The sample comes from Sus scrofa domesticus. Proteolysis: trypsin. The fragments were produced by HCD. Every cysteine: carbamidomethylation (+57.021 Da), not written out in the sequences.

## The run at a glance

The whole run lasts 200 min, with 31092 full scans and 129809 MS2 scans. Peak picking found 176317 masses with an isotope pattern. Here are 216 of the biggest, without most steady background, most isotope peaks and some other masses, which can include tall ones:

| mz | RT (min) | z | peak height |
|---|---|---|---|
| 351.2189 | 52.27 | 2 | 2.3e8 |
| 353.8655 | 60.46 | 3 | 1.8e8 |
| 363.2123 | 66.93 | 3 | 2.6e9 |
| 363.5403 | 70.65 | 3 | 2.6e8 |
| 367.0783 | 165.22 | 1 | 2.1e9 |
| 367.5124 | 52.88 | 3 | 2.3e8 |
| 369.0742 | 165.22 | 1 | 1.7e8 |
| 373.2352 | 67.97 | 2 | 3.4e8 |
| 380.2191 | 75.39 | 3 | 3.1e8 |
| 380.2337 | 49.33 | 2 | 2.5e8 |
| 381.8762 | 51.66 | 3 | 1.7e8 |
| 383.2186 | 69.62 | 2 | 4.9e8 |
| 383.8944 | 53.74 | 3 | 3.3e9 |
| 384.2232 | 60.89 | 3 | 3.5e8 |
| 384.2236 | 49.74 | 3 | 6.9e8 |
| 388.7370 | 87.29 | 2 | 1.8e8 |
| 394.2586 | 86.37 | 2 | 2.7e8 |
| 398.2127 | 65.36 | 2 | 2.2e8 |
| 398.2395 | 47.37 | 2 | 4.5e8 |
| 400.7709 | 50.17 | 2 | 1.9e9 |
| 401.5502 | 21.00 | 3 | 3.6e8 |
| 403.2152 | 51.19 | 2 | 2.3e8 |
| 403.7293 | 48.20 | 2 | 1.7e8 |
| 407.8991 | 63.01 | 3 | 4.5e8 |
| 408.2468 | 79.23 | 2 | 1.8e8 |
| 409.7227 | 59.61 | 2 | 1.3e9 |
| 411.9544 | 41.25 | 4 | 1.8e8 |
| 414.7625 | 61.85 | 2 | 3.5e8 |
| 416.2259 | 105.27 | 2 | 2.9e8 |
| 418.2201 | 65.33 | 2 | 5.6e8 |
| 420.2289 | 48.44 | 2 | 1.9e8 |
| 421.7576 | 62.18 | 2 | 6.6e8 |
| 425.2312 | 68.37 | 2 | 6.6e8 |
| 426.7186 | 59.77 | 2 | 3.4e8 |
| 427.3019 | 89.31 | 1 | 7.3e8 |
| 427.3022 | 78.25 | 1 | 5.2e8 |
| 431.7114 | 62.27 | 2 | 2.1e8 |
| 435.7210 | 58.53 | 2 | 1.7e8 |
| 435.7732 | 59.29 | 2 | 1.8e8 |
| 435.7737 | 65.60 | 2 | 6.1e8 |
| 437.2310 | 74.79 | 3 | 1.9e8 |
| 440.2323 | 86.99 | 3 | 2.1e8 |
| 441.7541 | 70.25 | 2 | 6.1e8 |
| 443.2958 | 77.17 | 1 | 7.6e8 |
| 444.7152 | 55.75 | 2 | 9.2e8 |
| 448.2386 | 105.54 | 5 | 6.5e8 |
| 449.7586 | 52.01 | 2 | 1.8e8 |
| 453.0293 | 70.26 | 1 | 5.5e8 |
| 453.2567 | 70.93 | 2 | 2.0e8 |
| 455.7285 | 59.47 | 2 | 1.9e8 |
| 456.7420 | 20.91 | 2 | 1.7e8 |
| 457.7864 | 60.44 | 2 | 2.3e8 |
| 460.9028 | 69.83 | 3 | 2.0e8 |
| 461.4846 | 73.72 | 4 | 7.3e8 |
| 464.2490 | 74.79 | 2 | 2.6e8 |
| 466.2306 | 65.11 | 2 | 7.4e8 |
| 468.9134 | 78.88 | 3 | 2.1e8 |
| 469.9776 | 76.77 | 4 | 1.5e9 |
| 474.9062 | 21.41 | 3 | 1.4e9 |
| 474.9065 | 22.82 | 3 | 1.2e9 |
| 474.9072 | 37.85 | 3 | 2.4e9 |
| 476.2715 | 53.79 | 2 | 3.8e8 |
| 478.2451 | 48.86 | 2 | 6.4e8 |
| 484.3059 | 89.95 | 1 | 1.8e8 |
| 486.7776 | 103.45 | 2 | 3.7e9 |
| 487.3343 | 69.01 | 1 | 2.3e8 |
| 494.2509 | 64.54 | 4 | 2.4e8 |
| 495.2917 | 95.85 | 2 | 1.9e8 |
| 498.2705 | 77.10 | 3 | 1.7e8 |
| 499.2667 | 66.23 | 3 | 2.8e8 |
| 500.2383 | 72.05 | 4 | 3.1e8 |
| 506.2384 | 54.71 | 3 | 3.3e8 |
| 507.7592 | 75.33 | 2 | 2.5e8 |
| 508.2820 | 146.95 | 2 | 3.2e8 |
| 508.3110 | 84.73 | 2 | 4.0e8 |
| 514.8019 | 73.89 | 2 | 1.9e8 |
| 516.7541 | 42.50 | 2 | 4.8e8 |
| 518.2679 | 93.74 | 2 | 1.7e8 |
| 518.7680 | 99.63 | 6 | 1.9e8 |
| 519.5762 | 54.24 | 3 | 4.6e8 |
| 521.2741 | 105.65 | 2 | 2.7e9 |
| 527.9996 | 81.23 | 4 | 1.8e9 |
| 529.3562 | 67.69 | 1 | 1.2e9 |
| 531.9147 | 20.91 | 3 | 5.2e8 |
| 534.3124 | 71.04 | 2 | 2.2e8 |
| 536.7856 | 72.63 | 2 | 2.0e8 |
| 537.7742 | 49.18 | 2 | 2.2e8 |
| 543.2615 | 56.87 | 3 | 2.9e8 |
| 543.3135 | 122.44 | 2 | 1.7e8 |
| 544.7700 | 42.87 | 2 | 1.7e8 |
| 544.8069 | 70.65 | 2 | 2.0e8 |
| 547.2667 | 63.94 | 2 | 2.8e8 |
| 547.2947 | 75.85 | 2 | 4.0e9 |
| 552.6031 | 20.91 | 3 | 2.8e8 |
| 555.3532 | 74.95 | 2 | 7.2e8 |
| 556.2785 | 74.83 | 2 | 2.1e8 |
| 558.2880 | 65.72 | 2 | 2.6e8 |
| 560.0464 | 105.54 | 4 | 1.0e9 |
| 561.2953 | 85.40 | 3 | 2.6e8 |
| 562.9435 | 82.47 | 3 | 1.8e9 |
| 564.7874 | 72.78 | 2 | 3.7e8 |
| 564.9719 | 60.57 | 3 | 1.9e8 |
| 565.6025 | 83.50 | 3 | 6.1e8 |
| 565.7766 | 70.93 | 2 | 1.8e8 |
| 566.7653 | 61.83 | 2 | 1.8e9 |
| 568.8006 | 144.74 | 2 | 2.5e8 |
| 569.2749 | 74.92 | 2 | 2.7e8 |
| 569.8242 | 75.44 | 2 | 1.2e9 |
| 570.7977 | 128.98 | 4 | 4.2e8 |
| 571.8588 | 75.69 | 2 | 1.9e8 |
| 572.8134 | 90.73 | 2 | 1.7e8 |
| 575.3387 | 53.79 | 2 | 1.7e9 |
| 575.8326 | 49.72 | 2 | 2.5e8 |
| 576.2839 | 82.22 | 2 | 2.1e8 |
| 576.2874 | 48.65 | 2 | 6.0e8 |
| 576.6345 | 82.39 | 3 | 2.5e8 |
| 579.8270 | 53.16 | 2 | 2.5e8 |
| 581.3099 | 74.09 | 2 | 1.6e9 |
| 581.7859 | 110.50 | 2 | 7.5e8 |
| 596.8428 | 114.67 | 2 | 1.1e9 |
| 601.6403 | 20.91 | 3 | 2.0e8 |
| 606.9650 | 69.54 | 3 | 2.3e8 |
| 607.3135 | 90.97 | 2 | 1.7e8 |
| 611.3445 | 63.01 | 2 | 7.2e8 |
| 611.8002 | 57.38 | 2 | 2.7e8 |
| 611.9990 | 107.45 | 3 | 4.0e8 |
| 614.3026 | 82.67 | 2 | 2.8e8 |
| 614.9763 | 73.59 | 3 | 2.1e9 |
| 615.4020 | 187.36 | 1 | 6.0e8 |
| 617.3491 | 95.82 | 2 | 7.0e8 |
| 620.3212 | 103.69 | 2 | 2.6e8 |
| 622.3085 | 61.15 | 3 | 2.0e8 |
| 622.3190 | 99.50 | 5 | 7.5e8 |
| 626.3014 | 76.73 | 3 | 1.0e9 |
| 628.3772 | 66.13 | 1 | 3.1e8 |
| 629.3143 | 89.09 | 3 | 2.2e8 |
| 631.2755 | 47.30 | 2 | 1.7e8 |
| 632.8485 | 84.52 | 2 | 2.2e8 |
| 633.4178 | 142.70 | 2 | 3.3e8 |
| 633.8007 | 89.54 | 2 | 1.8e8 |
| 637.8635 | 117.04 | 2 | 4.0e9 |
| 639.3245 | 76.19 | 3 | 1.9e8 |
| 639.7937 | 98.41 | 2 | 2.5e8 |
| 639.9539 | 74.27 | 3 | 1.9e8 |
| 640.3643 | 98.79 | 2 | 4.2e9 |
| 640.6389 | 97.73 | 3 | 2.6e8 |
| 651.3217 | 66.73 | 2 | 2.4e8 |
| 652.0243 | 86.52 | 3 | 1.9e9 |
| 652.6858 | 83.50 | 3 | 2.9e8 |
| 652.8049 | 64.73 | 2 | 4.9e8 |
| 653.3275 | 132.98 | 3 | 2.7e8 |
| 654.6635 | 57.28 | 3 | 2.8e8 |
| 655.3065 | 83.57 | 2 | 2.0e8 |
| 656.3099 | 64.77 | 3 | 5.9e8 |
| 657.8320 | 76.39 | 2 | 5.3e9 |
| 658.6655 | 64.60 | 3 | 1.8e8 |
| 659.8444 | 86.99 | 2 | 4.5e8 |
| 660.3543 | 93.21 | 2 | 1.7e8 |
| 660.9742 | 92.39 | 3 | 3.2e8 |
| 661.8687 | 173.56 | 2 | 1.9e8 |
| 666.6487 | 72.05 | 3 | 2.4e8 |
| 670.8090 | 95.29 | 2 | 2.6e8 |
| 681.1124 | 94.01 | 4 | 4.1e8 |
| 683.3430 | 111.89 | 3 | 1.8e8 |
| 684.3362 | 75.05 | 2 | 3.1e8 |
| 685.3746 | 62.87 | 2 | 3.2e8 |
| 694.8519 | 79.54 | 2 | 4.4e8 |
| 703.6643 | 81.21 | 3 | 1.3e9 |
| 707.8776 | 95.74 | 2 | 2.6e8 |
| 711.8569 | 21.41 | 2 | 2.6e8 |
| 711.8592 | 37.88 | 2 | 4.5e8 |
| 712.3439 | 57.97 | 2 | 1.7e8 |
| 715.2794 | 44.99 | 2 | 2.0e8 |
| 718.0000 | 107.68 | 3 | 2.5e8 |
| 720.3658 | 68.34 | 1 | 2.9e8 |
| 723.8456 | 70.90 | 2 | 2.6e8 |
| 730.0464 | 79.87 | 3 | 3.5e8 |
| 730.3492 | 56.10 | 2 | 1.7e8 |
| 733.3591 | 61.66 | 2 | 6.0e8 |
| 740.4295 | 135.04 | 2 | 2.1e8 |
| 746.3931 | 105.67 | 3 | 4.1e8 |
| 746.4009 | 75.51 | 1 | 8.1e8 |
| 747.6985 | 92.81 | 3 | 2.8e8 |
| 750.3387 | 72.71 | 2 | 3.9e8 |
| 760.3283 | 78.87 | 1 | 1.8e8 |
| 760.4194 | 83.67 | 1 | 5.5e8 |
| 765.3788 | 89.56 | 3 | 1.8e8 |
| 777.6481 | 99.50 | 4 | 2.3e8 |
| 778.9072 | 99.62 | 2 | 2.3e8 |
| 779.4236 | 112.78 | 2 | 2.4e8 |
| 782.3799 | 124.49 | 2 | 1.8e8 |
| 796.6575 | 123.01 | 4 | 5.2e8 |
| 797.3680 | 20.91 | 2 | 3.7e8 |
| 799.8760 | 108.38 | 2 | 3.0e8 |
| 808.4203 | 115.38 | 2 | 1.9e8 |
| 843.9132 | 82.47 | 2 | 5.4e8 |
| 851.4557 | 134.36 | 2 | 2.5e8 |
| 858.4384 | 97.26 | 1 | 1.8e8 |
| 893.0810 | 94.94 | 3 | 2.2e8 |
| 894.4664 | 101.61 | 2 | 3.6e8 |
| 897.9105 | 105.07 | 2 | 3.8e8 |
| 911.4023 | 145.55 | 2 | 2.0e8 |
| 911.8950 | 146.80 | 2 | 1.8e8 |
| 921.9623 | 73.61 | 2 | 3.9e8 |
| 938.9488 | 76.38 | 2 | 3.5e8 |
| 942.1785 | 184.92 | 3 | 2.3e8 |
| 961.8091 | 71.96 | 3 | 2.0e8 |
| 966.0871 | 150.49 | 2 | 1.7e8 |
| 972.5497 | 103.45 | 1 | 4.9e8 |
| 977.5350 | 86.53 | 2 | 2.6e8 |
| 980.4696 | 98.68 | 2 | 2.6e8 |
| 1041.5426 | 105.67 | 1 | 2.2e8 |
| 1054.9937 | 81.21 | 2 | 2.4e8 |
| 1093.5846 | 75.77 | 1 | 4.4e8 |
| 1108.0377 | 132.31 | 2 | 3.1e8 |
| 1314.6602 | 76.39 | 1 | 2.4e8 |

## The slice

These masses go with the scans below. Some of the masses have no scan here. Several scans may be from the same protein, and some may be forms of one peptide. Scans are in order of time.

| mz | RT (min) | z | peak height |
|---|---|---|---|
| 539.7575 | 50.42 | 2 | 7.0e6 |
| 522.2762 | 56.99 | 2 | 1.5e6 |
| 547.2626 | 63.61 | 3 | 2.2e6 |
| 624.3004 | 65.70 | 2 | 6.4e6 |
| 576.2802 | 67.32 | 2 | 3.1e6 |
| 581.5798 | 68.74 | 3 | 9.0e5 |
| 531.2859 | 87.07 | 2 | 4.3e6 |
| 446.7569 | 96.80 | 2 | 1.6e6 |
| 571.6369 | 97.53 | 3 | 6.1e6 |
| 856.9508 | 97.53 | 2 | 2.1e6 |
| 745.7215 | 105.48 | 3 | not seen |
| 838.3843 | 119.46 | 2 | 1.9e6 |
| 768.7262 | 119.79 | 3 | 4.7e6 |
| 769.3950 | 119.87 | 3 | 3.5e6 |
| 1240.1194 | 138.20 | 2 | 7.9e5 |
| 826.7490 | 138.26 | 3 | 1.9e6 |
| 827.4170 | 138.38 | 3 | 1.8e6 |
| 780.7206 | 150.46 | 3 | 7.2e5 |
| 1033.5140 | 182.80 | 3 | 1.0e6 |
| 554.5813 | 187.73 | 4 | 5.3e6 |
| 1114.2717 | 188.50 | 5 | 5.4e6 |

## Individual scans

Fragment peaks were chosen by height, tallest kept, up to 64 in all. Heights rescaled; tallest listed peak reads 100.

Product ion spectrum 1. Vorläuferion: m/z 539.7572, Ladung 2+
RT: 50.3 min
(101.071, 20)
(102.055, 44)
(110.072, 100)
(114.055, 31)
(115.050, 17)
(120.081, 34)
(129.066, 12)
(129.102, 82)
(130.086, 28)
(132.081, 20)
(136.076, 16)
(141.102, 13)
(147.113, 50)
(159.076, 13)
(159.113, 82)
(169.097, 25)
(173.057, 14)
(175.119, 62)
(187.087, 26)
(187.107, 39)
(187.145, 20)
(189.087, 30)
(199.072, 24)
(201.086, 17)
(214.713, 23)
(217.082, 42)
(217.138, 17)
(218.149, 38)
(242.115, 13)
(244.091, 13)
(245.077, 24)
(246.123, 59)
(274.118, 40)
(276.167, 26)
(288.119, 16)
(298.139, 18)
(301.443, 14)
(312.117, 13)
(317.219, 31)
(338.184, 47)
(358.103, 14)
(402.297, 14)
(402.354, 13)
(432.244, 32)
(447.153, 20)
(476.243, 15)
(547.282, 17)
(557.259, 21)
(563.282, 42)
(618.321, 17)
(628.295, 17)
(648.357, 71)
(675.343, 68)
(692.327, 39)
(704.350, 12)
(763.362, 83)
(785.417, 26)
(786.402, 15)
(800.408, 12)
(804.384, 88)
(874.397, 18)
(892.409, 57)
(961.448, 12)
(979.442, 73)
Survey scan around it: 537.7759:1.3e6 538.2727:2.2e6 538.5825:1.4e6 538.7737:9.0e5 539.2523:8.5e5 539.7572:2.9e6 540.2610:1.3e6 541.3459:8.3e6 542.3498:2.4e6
Suggested sequence: VSEAEMDVAK
Estimated confidence: secure
Source protein: Cellular repressor of E1A stimulateds 1 (CREG1, A0A8D0MT82)
Fragment ions:
147.113,y1
218.149,y2
317.219,y3
432.244,y4
563.282,y5
692.327,y6
763.362,y7
892.409,y8
979.442,y9
187.107,b2
129.102,y1-18
130.086,y1-17
874.397,y8-18
169.097,b2-18
298.139,b3-18
159.113,a2
288.119,internal SEA
447.153,internal AEMD
102.055,imm(E)

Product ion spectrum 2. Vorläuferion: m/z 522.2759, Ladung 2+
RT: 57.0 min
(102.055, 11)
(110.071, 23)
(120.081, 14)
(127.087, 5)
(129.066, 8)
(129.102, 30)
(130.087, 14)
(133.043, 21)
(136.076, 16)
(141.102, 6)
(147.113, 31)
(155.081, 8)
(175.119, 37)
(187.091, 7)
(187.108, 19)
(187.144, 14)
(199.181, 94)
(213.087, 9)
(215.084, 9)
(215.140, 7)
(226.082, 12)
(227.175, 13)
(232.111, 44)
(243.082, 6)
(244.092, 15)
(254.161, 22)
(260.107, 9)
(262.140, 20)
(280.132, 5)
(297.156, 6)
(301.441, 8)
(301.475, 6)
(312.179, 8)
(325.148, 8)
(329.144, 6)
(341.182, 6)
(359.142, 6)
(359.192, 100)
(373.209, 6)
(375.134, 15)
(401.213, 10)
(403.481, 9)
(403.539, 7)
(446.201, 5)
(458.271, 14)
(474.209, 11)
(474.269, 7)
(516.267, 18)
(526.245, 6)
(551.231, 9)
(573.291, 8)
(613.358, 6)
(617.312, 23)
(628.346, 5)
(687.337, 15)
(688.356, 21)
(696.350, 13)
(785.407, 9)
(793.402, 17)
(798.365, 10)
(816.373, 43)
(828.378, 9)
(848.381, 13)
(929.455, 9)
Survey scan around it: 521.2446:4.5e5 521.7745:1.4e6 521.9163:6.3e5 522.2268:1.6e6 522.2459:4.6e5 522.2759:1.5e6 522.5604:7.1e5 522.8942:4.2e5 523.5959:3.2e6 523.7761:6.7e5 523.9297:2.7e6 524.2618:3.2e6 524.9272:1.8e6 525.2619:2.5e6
Suggested sequence: LIENVDPDK selected as M+1
Estimated confidence: secure
Source protein: Gamma-soluble NSF attachment protein (A0A8D1I8B4)
Fragment ions:
147.113,y1
262.140,y2
359.192,y3
573.291,y5
687.337,y6
816.373,y7
929.455,y8
227.175,b2
129.102,y1-18
130.087,y1-17
341.182,y3-18
798.365,y7-18
199.181,a2
329.144,internal NVD
102.055,imm(E)

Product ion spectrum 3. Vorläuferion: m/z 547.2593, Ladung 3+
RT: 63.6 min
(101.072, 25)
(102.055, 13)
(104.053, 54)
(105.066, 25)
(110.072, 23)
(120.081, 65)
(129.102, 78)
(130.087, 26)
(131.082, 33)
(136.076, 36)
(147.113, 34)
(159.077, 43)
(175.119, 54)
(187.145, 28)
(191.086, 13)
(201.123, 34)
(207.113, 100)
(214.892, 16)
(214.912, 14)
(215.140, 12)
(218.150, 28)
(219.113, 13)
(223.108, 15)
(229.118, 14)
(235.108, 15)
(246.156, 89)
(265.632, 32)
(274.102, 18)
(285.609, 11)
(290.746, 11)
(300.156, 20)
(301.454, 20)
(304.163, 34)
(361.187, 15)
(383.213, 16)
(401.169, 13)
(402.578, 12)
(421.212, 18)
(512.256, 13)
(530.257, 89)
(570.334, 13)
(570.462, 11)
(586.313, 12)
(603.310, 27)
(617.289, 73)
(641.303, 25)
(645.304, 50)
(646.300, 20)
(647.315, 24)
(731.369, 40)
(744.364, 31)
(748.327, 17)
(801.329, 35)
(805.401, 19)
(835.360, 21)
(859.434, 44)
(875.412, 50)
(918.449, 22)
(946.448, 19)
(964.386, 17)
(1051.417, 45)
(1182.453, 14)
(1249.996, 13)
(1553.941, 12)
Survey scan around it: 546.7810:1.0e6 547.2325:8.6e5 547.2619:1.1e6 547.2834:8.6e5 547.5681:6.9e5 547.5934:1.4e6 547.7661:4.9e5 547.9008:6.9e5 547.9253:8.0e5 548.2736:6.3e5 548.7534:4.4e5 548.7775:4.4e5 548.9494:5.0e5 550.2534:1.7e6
Suggested sequence: KFLEESASMSPEER
Estimated confidence: probable
Source protein: ubiquitinyl hydrolase 1 (A0A8D1TM44)
Fragment ions:
175.119,y1
304.163,y2
530.257,y4
265.632,y4(2+)
617.289,y5
748.327,y6
835.360,y7
805.401,b7
875.412,b8-17
102.055,imm(E)
104.053,imm(M)
120.081,imm(F)

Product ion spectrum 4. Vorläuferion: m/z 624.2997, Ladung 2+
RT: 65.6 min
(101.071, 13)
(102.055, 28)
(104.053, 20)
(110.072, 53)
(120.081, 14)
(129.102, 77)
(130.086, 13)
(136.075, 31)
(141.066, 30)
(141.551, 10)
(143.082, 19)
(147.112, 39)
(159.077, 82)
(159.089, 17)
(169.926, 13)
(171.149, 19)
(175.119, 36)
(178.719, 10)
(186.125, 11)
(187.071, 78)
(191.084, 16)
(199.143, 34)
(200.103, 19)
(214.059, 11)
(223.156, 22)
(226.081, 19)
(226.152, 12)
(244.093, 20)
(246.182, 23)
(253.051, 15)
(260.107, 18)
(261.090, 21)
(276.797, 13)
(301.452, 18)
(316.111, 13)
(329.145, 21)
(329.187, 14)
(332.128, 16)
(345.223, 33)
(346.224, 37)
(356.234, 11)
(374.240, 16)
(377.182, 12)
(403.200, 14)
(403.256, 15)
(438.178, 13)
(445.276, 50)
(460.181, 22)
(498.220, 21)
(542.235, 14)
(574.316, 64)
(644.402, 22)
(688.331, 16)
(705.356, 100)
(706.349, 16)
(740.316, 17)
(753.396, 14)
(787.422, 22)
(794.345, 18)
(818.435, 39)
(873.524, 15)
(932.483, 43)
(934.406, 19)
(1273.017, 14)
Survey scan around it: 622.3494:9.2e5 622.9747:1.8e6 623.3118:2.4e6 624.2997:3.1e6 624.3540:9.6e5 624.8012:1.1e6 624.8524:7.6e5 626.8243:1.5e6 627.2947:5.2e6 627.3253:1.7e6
Suggested sequence: GEENLMEAQVK
Estimated confidence: secure
Source protein: T-complex protein 1 subunit theta (A0A480YFM9)
Fragment ions:
147.112,y1
246.182,y2
374.240,y3
445.276,y4
574.316,y5
705.356,y6
818.435,y7
932.483,y8
187.071,b2
316.111,b3
129.102,y1-18
130.086,y1-17
688.331,y6-17
159.077,a2
329.145,internal EAQ
332.128,internal MEA
460.181,internal MEAQ
101.071,imm(Q)
102.055,imm(E)
104.053,imm(M)

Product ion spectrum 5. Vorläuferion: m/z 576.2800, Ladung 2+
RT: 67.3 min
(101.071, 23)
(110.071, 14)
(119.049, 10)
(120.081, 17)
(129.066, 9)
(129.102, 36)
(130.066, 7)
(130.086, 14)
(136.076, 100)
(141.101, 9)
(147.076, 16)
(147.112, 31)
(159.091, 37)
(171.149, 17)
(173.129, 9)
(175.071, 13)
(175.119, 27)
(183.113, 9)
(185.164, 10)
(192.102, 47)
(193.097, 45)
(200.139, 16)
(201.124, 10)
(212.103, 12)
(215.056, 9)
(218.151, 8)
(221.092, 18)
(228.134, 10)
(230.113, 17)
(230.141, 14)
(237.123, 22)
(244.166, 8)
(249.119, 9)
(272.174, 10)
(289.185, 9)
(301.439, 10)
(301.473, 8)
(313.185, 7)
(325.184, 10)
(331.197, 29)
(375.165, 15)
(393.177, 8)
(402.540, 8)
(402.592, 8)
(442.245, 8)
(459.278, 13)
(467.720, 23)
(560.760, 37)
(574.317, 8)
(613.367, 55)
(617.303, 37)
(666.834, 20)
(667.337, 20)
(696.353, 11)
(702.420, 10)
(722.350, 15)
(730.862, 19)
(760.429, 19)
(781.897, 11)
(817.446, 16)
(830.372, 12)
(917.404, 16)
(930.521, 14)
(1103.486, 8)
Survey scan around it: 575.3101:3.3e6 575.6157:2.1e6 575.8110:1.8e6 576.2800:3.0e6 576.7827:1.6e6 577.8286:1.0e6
Suggested sequence: SSGCFPNIAAK
Estimated confidence: secure
Source protein: Far upstream element binding protein 3 (FUBP3, A0A8D1EQ16)
Fragment ions:
147.112,y1
218.151,y2
289.185,y3
613.367,y6
760.429,y7
175.071,b2
129.102,y1-18
130.086,y1-17
200.139,y2-18
201.124,y2-17
147.076,a2
120.081,imm(F)

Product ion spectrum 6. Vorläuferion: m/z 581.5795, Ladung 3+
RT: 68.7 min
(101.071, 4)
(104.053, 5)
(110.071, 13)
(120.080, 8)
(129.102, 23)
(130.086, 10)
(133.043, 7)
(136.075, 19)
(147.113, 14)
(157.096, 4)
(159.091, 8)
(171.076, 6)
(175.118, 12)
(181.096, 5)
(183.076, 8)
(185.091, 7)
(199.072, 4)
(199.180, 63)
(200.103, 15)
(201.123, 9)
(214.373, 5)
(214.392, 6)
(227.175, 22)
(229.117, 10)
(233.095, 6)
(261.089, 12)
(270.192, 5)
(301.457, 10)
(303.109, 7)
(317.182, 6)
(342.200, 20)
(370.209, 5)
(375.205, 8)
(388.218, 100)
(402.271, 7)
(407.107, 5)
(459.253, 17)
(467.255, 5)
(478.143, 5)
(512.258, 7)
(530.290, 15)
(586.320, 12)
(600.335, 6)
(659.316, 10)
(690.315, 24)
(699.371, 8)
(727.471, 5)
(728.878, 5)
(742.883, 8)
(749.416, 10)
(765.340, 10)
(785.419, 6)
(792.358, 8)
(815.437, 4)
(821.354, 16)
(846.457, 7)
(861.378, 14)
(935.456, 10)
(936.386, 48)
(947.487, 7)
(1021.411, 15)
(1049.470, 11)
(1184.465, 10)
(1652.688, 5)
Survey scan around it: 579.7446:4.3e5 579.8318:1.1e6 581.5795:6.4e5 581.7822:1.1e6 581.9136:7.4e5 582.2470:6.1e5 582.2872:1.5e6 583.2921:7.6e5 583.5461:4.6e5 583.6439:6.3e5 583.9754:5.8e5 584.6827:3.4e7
Suggested sequence: AQMEVYCSDFHAER
Estimated confidence: secure
Source protein: Optineurin (OPTN, Q7YS99)
Fragment ions:
175.118,y1
375.205,y3
512.258,y4
659.316,y5
861.378,y7
1021.411,y8
1184.465,y9
200.103,b2
183.076,b2-17
101.071,imm(Q)
104.053,imm(M)
110.071,imm(H)
120.080,imm(F)
133.043,imm(C(cam))
136.075,imm(Y)
Another precursor seems to contribute: ILDMCAAPGSK, 2+, precursor 581.78. Ions: y1 147.113, b2 227.175, b3 342.200, y4 388.218, y5 459.253, y6 530.290, y9 936.386, y10 1049.470

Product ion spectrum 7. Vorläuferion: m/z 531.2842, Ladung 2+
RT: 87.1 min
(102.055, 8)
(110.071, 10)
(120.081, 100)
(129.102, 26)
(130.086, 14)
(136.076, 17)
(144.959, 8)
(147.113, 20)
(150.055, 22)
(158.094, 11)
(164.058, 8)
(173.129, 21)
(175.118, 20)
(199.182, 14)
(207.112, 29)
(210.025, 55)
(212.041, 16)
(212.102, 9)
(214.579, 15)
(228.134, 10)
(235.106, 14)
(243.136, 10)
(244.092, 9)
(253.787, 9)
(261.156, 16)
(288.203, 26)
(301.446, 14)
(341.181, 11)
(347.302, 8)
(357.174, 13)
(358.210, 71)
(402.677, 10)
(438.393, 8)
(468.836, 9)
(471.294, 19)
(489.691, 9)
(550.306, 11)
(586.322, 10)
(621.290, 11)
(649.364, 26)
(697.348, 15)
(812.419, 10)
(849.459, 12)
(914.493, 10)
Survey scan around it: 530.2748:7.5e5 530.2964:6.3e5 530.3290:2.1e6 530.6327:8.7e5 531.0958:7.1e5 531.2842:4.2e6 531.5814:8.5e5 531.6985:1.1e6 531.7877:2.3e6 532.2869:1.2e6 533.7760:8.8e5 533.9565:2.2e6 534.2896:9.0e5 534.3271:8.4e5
Suggested sequence: FSLQDLPNK
Estimated confidence: secure
Source protein: UDP-glucose 6-dehydrogenase (UGDH, I3LIM2)
Fragment ions:
147.113,y1
261.156,y2
358.210,y3
471.294,y4
586.322,y5
914.493,y8
235.106,b2
129.102,y1-18
130.086,y1-17
341.181,y3-17
697.348,y6-17
207.112,a2
212.102,internal PN
244.092,internal QD
357.174,internal LQD
120.081,imm(F)

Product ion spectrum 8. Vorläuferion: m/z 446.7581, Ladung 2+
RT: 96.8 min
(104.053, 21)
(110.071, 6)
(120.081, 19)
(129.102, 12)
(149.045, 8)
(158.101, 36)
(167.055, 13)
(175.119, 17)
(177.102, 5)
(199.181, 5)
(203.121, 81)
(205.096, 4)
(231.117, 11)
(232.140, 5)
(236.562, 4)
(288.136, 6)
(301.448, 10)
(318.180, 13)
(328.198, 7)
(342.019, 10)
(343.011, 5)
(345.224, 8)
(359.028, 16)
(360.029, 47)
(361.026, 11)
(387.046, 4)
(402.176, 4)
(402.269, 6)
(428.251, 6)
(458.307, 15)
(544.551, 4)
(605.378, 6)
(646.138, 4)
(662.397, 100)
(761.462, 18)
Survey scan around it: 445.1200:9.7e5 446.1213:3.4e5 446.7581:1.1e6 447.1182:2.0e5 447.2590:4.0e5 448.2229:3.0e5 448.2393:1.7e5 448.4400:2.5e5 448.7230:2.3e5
Suggested sequence: MVGFIIGR
Estimated confidence: secure
Source protein: Far upstream element binding protein 3 (FUBP3, A0A8D1EQ16)
Fragment ions:
175.119,y1
232.140,y2
345.224,y3
458.307,y4
605.378,y5
662.397,y6
761.462,y7
231.117,b2
288.136,b3
328.198,y3-17
203.121,a2
177.102,internal GF-28
205.096,internal GF
318.180,internal GFI
104.053,imm(M)
120.081,imm(F)

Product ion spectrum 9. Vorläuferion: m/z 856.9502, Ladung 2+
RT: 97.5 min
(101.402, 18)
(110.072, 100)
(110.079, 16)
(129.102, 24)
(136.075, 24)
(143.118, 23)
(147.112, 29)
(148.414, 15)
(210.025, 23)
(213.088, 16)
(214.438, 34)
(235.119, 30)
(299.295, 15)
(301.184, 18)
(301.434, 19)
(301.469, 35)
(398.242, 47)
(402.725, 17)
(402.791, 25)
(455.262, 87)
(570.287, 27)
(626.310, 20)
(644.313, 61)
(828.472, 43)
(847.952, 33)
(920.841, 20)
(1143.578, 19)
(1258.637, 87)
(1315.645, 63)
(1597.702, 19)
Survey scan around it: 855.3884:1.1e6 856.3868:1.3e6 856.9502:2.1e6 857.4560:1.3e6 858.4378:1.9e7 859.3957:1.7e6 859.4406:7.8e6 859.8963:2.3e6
Suggested sequence: GRPFADVLSLSDGPPGK
Estimated confidence: probable
Source protein: Cellular repressor of E1A stimulateds 1 (CREG1, A0A8D0MT82)
Fragment ions:
147.112,y1
301.184,y3
398.242,y4
455.262,y5
570.287,y6
644.313,b6
1258.637,b12
1315.645,b13
129.102,y1-18
626.310,b6-18
847.952,precursor-18(2+)

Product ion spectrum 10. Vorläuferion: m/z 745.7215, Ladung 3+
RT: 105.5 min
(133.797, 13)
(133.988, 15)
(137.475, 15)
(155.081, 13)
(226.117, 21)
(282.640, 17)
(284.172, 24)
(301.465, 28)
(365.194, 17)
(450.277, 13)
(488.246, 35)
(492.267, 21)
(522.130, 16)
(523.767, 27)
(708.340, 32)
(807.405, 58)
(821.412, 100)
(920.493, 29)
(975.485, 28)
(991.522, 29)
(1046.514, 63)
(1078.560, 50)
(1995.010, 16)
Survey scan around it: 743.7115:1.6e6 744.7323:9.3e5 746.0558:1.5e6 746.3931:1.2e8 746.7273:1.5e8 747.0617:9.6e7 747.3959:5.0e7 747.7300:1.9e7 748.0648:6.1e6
Suggested sequence: no confident match
A peptide near this m/z would explain some peaks: AVGHLDDLPGALSALSDLHAHK, 3+, precursor 746.39. Ions: y2 284.172, b4 365.194, y4 492.267, y7 807.405, b8 821.412, y8 920.493, b10 975.485, y10 1078.560

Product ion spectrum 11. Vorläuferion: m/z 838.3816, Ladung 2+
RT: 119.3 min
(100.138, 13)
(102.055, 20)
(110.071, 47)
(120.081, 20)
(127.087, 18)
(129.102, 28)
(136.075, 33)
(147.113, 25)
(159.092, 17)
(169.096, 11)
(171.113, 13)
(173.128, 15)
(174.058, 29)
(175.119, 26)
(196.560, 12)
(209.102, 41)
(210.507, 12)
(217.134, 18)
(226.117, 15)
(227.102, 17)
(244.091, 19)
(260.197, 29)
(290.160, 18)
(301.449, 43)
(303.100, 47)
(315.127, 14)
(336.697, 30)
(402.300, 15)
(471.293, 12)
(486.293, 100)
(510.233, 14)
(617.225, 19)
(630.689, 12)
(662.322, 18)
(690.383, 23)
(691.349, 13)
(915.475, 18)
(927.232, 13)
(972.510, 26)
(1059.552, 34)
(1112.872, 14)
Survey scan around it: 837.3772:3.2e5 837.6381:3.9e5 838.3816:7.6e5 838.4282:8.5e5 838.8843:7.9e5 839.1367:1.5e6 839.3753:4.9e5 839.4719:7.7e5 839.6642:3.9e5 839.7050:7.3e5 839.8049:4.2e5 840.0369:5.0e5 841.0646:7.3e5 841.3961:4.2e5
Suggested sequence: [+42.0106]-MEANESGPQGFPELK
Estimated confidence: secure
Source protein: Uroporphyrinogen decarboxylase (A0A4X1W4A1)
Fragment ions:
147.113,y1
260.197,y2
486.293,y4
690.383,y6
972.510,y9
1059.552,y10
174.058,b1
303.100,b2
617.225,b5
129.102,y1-18
102.055,imm(E)
120.081,imm(F)

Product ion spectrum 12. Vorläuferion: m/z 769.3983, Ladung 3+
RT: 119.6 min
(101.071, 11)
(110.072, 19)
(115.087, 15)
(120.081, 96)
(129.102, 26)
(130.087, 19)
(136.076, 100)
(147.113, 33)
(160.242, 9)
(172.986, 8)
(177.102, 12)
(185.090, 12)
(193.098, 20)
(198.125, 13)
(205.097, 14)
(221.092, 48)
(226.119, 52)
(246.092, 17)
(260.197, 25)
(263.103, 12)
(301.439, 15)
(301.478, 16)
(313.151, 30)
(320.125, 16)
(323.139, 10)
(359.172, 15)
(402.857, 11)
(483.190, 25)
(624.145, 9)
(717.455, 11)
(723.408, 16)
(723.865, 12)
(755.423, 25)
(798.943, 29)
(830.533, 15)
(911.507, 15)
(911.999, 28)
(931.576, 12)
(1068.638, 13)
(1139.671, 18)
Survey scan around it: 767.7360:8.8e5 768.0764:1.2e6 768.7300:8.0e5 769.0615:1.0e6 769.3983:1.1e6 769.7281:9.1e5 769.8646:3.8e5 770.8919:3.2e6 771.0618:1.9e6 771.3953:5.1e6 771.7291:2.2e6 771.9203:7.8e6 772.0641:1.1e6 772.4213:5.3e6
Suggested sequence: YGFDPQSPLCAHTILSGTVIK selected as M+2
Estimated confidence: secure
Source protein: Cellular repressor of E1A stimulateds 1 (CREG1, A0A8D0MT82)
Fragment ions:
147.113,y1
260.197,y2
717.455,y7
830.533,y8
931.576,y9
1068.638,y10
1139.671,y11
755.423,y14(2+)
798.943,y15(2+)
911.507,y17(2+)
221.092,b2
483.190,b4
129.102,y1-18
130.087,y1-17
193.098,a2
177.102,internal GF-28
198.125,internal PQ-28
205.097,internal GF
226.119,internal PQ
263.103,internal FD
313.151,internal PQS
320.125,internal GFD
101.071,imm(Q)
110.072,imm(H)
120.081,imm(F)
136.076,imm(Y)

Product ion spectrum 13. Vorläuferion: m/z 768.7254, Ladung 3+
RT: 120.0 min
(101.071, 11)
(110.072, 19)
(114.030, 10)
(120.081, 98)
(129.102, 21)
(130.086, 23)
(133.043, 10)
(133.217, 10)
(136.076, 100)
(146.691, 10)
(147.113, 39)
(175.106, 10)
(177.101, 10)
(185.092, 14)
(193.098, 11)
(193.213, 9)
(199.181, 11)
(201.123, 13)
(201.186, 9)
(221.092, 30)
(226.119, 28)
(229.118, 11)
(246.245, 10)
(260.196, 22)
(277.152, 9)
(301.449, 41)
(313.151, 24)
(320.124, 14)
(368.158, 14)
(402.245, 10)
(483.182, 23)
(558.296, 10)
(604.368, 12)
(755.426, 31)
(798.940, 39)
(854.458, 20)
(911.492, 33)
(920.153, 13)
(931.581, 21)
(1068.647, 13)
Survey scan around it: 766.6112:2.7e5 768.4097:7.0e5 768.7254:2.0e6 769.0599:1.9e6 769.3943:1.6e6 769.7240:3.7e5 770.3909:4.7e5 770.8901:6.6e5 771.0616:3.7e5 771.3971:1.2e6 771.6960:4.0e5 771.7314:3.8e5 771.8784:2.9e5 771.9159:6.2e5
Suggested sequence: YGFDPQSPLCAHTILSGTVIK
Estimated confidence: secure
Source protein: Cellular repressor of E1A stimulateds 1 (CREG1, A0A8D0MT82)
Fragment ions:
147.113,y1
260.196,y2
604.368,y6
931.581,y9
1068.647,y10
755.426,y14(2+)
798.940,y15(2+)
911.492,y17(2+)
221.092,b2
368.158,b3
483.182,b4
129.102,y1-18
130.086,y1-17
854.458,y16-17(2+)
193.098,a2
185.092,internal SP
201.123,internal LS
226.119,internal PQ
313.151,internal PQS
320.124,internal GFD
101.071,imm(Q)
110.072,imm(H)
120.081,imm(F)
133.043,imm(C(cam))
136.076,imm(Y)

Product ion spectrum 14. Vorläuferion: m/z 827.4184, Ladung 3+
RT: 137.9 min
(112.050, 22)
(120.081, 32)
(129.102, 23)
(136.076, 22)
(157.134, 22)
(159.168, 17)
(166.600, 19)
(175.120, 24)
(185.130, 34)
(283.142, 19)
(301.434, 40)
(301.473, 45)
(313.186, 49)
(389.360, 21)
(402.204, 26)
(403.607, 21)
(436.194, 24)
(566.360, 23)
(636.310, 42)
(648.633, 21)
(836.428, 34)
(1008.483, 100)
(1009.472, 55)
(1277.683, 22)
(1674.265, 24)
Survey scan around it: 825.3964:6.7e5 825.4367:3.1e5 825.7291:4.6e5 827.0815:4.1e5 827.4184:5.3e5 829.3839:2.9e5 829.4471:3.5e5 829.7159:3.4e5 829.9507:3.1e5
Suggested sequence: AIQMTQSPASLAASLGDTVSITCR selected as M+2
Estimated confidence: probable
Source protein: Ig-like domain-containing protein (A0A4X1SRA0)
Fragment ions:
175.120,y1
436.194,y3
636.310,y5
836.428,y7
1008.483,y9
185.130,b2
313.186,b3
157.134,a2

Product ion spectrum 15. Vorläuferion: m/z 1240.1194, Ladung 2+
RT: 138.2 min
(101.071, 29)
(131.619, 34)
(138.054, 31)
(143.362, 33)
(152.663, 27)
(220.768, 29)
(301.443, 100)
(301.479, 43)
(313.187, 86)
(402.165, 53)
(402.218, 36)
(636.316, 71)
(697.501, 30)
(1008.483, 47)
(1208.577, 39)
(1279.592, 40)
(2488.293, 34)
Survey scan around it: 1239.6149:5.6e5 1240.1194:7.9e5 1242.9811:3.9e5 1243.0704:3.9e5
Suggested sequence: AIQMTQSPASLAASLGDTVSITCR selected as M+1
Estimated confidence: uncertain
Source protein: Ig-like domain-containing protein (A0A4X1SRA0), if the peptide is right
Fragment ions:
636.316,y5
1008.483,y9
1208.577,y11
313.187,b3
101.071,imm(Q)

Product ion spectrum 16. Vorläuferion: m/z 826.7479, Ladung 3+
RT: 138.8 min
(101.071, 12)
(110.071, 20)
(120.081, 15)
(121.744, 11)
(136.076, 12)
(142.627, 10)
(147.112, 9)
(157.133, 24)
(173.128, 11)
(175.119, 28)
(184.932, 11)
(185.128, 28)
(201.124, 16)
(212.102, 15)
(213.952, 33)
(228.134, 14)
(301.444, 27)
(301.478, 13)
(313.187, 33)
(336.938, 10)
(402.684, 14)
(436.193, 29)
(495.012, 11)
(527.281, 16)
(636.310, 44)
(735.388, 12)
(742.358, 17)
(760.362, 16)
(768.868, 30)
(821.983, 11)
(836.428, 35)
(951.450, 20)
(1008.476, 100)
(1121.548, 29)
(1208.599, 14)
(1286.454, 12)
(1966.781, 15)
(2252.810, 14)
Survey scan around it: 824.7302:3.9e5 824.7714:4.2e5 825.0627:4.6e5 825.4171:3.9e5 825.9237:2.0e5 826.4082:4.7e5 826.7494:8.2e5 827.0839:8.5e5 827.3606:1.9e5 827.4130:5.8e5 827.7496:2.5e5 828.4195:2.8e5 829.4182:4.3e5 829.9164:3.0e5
Suggested sequence: AIQMTQSPASLAASLGDTVSITCR
Estimated confidence: secure
Source protein: Ig-like domain-containing protein (A0A4X1SRA0)
Fragment ions:
175.119,y1
436.193,y3
636.310,y5
735.388,y6
836.428,y7
951.450,y8
1008.476,y9
1121.548,y10
1208.599,y11
185.128,b2
313.187,b3
760.362,b7
742.358,b7-18
157.133,a2
173.128,internal SL-28
201.124,internal SL
101.071,imm(Q)

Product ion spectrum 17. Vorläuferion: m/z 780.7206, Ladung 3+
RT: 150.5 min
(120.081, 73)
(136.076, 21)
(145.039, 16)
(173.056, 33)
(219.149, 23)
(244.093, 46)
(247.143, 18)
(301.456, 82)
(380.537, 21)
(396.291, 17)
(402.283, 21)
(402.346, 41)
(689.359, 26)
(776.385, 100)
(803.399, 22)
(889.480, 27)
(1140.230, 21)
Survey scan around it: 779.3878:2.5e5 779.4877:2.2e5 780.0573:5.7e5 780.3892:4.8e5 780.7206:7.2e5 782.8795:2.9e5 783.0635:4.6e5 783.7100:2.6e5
Suggested sequence: FVTNLCDWGALATISTQEGVR selected as M+2
Estimated confidence: uncertain
Lower-ranked matches: FVTN[+0.9840]LCDWGALATISTQEGVR selected as M+1 - outside chance
The 1 Da shift has two readings: isotope or deamidation.
Source protein: Cellular repressor of E1A stimulateds 1 (CREG1, A0A8D0MT82), if the peptide is right
Fragment ions under the best match:
689.359,y6
776.385,y7
889.480,y8
247.143,b2
219.149,a2
120.081,imm(F)

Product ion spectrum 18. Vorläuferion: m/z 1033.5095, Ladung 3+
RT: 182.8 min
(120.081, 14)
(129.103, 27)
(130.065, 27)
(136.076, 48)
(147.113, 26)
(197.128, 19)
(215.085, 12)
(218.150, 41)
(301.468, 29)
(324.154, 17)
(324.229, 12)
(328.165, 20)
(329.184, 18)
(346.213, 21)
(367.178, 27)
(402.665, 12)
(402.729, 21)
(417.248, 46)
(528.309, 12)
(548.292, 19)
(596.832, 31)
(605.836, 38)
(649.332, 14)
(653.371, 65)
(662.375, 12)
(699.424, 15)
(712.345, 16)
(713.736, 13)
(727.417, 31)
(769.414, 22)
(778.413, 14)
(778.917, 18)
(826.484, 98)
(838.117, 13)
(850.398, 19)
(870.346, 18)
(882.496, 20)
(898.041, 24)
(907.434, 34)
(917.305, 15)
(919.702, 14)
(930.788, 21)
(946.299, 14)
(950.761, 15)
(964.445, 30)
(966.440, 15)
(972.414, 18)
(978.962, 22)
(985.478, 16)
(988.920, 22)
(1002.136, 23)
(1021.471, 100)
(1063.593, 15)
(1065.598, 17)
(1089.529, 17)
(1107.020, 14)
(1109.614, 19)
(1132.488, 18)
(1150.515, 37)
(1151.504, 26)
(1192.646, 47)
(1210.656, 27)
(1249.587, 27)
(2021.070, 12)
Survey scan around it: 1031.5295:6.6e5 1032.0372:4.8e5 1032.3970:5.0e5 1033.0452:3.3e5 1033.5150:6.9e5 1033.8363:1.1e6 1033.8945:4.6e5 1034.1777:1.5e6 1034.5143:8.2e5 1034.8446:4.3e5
Suggested sequence: VPLIGFAGAPWTLMTYMVEGGGSNTMAQAK
Estimated confidence: secure
Source protein: Uroporphyrinogen decarboxylase (A0A4X1W4A1)
Fragment ions:
147.113,y1
218.150,y2
346.213,y3
417.248,y4
548.292,y5
649.332,y6
850.398,y8
907.434,y9
964.445,y10
1021.471,y11
1150.515,y12
1249.587,y13
197.128,b2
826.484,b9
1109.614,b11
1210.656,b12
129.103,y1-18
329.184,y3-17
1132.488,y12-18
1192.646,b12-18
324.229,internal PLI
120.081,imm(F)
136.076,imm(Y)

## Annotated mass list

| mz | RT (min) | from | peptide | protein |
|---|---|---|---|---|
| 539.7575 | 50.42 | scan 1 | VSEAEMDVAK | CREG1 |
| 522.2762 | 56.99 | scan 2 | LIENVDPDK selected as M+1 | Gamma-soluble NSF attachment protein (A0A8D1I8B4) |
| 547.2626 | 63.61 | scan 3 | KFLEESASMSPEER | ubiquitinyl hydrolase 1 (A0A8D1TM44) |
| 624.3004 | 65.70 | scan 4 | GEENLMEAQVK | T-complex protein 1 subunit theta (A0A480YFM9) |
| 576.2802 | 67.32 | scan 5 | SSGCFPNIAAK | FUBP3 |
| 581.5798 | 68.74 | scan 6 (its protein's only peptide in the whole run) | AQMEVYCSDFHAER | OPTN (rests on one peptide) |
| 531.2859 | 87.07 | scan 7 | FSLQDLPNK | UGDH |
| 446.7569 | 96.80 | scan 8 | MVGFIIGR | FUBP3 |
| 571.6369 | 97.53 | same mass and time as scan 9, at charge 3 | GRPFADVLSLSDGPPGK | CREG1 |
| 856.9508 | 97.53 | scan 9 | GRPFADVLSLSDGPPGK | CREG1 |
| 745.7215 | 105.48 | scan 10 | unknown | - |
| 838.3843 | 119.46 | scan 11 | [+42.0106]-MEANESGPQGFPELK | Uroporphyrinogen decarboxylase (A0A4X1W4A1) |
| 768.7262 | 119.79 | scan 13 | YGFDPQSPLCAHTILSGTVIK | CREG1 |
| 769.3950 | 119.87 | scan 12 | YGFDPQSPLCAHTILSGTVIK selected as M+2 | CREG1 |
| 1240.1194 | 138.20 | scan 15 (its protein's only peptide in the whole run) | AIQMTQSPASLAASLGDTVSITCR selected as M+1 (uncertain) | Ig-like domain-containing protein (A0A4X1SRA0), if the peptide is right (rests on one peptide) |
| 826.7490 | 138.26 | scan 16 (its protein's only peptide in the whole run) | AIQMTQSPASLAASLGDTVSITCR | Ig-like domain-containing protein (A0A4X1SRA0) (rests on one peptide) |
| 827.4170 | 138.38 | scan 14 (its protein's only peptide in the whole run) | AIQMTQSPASLAASLGDTVSITCR selected as M+2 | Ig-like domain-containing protein (A0A4X1SRA0) (rests on one peptide) |
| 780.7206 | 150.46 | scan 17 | FVTNLCDWGALATISTQEGVR selected as M+2 (uncertain) | CREG1, if the peptide is right |
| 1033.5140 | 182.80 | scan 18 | VPLIGFAGAPWTLMTYMVEGGGSNTMAQAK | Uroporphyrinogen decarboxylase (A0A4X1W4A1) |
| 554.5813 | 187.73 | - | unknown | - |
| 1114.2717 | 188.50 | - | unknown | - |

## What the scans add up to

- Scans 1, 9, 12 and 13: 3 peptides of Cellular repressor of E1A stimulateds 1 (CREG1, A0A8D0MT82). These scans cover residues 82-98 and 138-168 of its 237 residues. Scan 17 may belong here too.
- Scans 5 and 8: 2 peptides of Far upstream element binding protein 3 (FUBP3, A0A8D1EQ16). These scans cover residues 184-191 and 553-563 of its 747 residues.
- Scans 11 and 18: 2 peptides of Uroporphyrinogen decarboxylase (A0A4X1W4A1). These scans cover residues 1-15 and 149-178 of its 368 residues.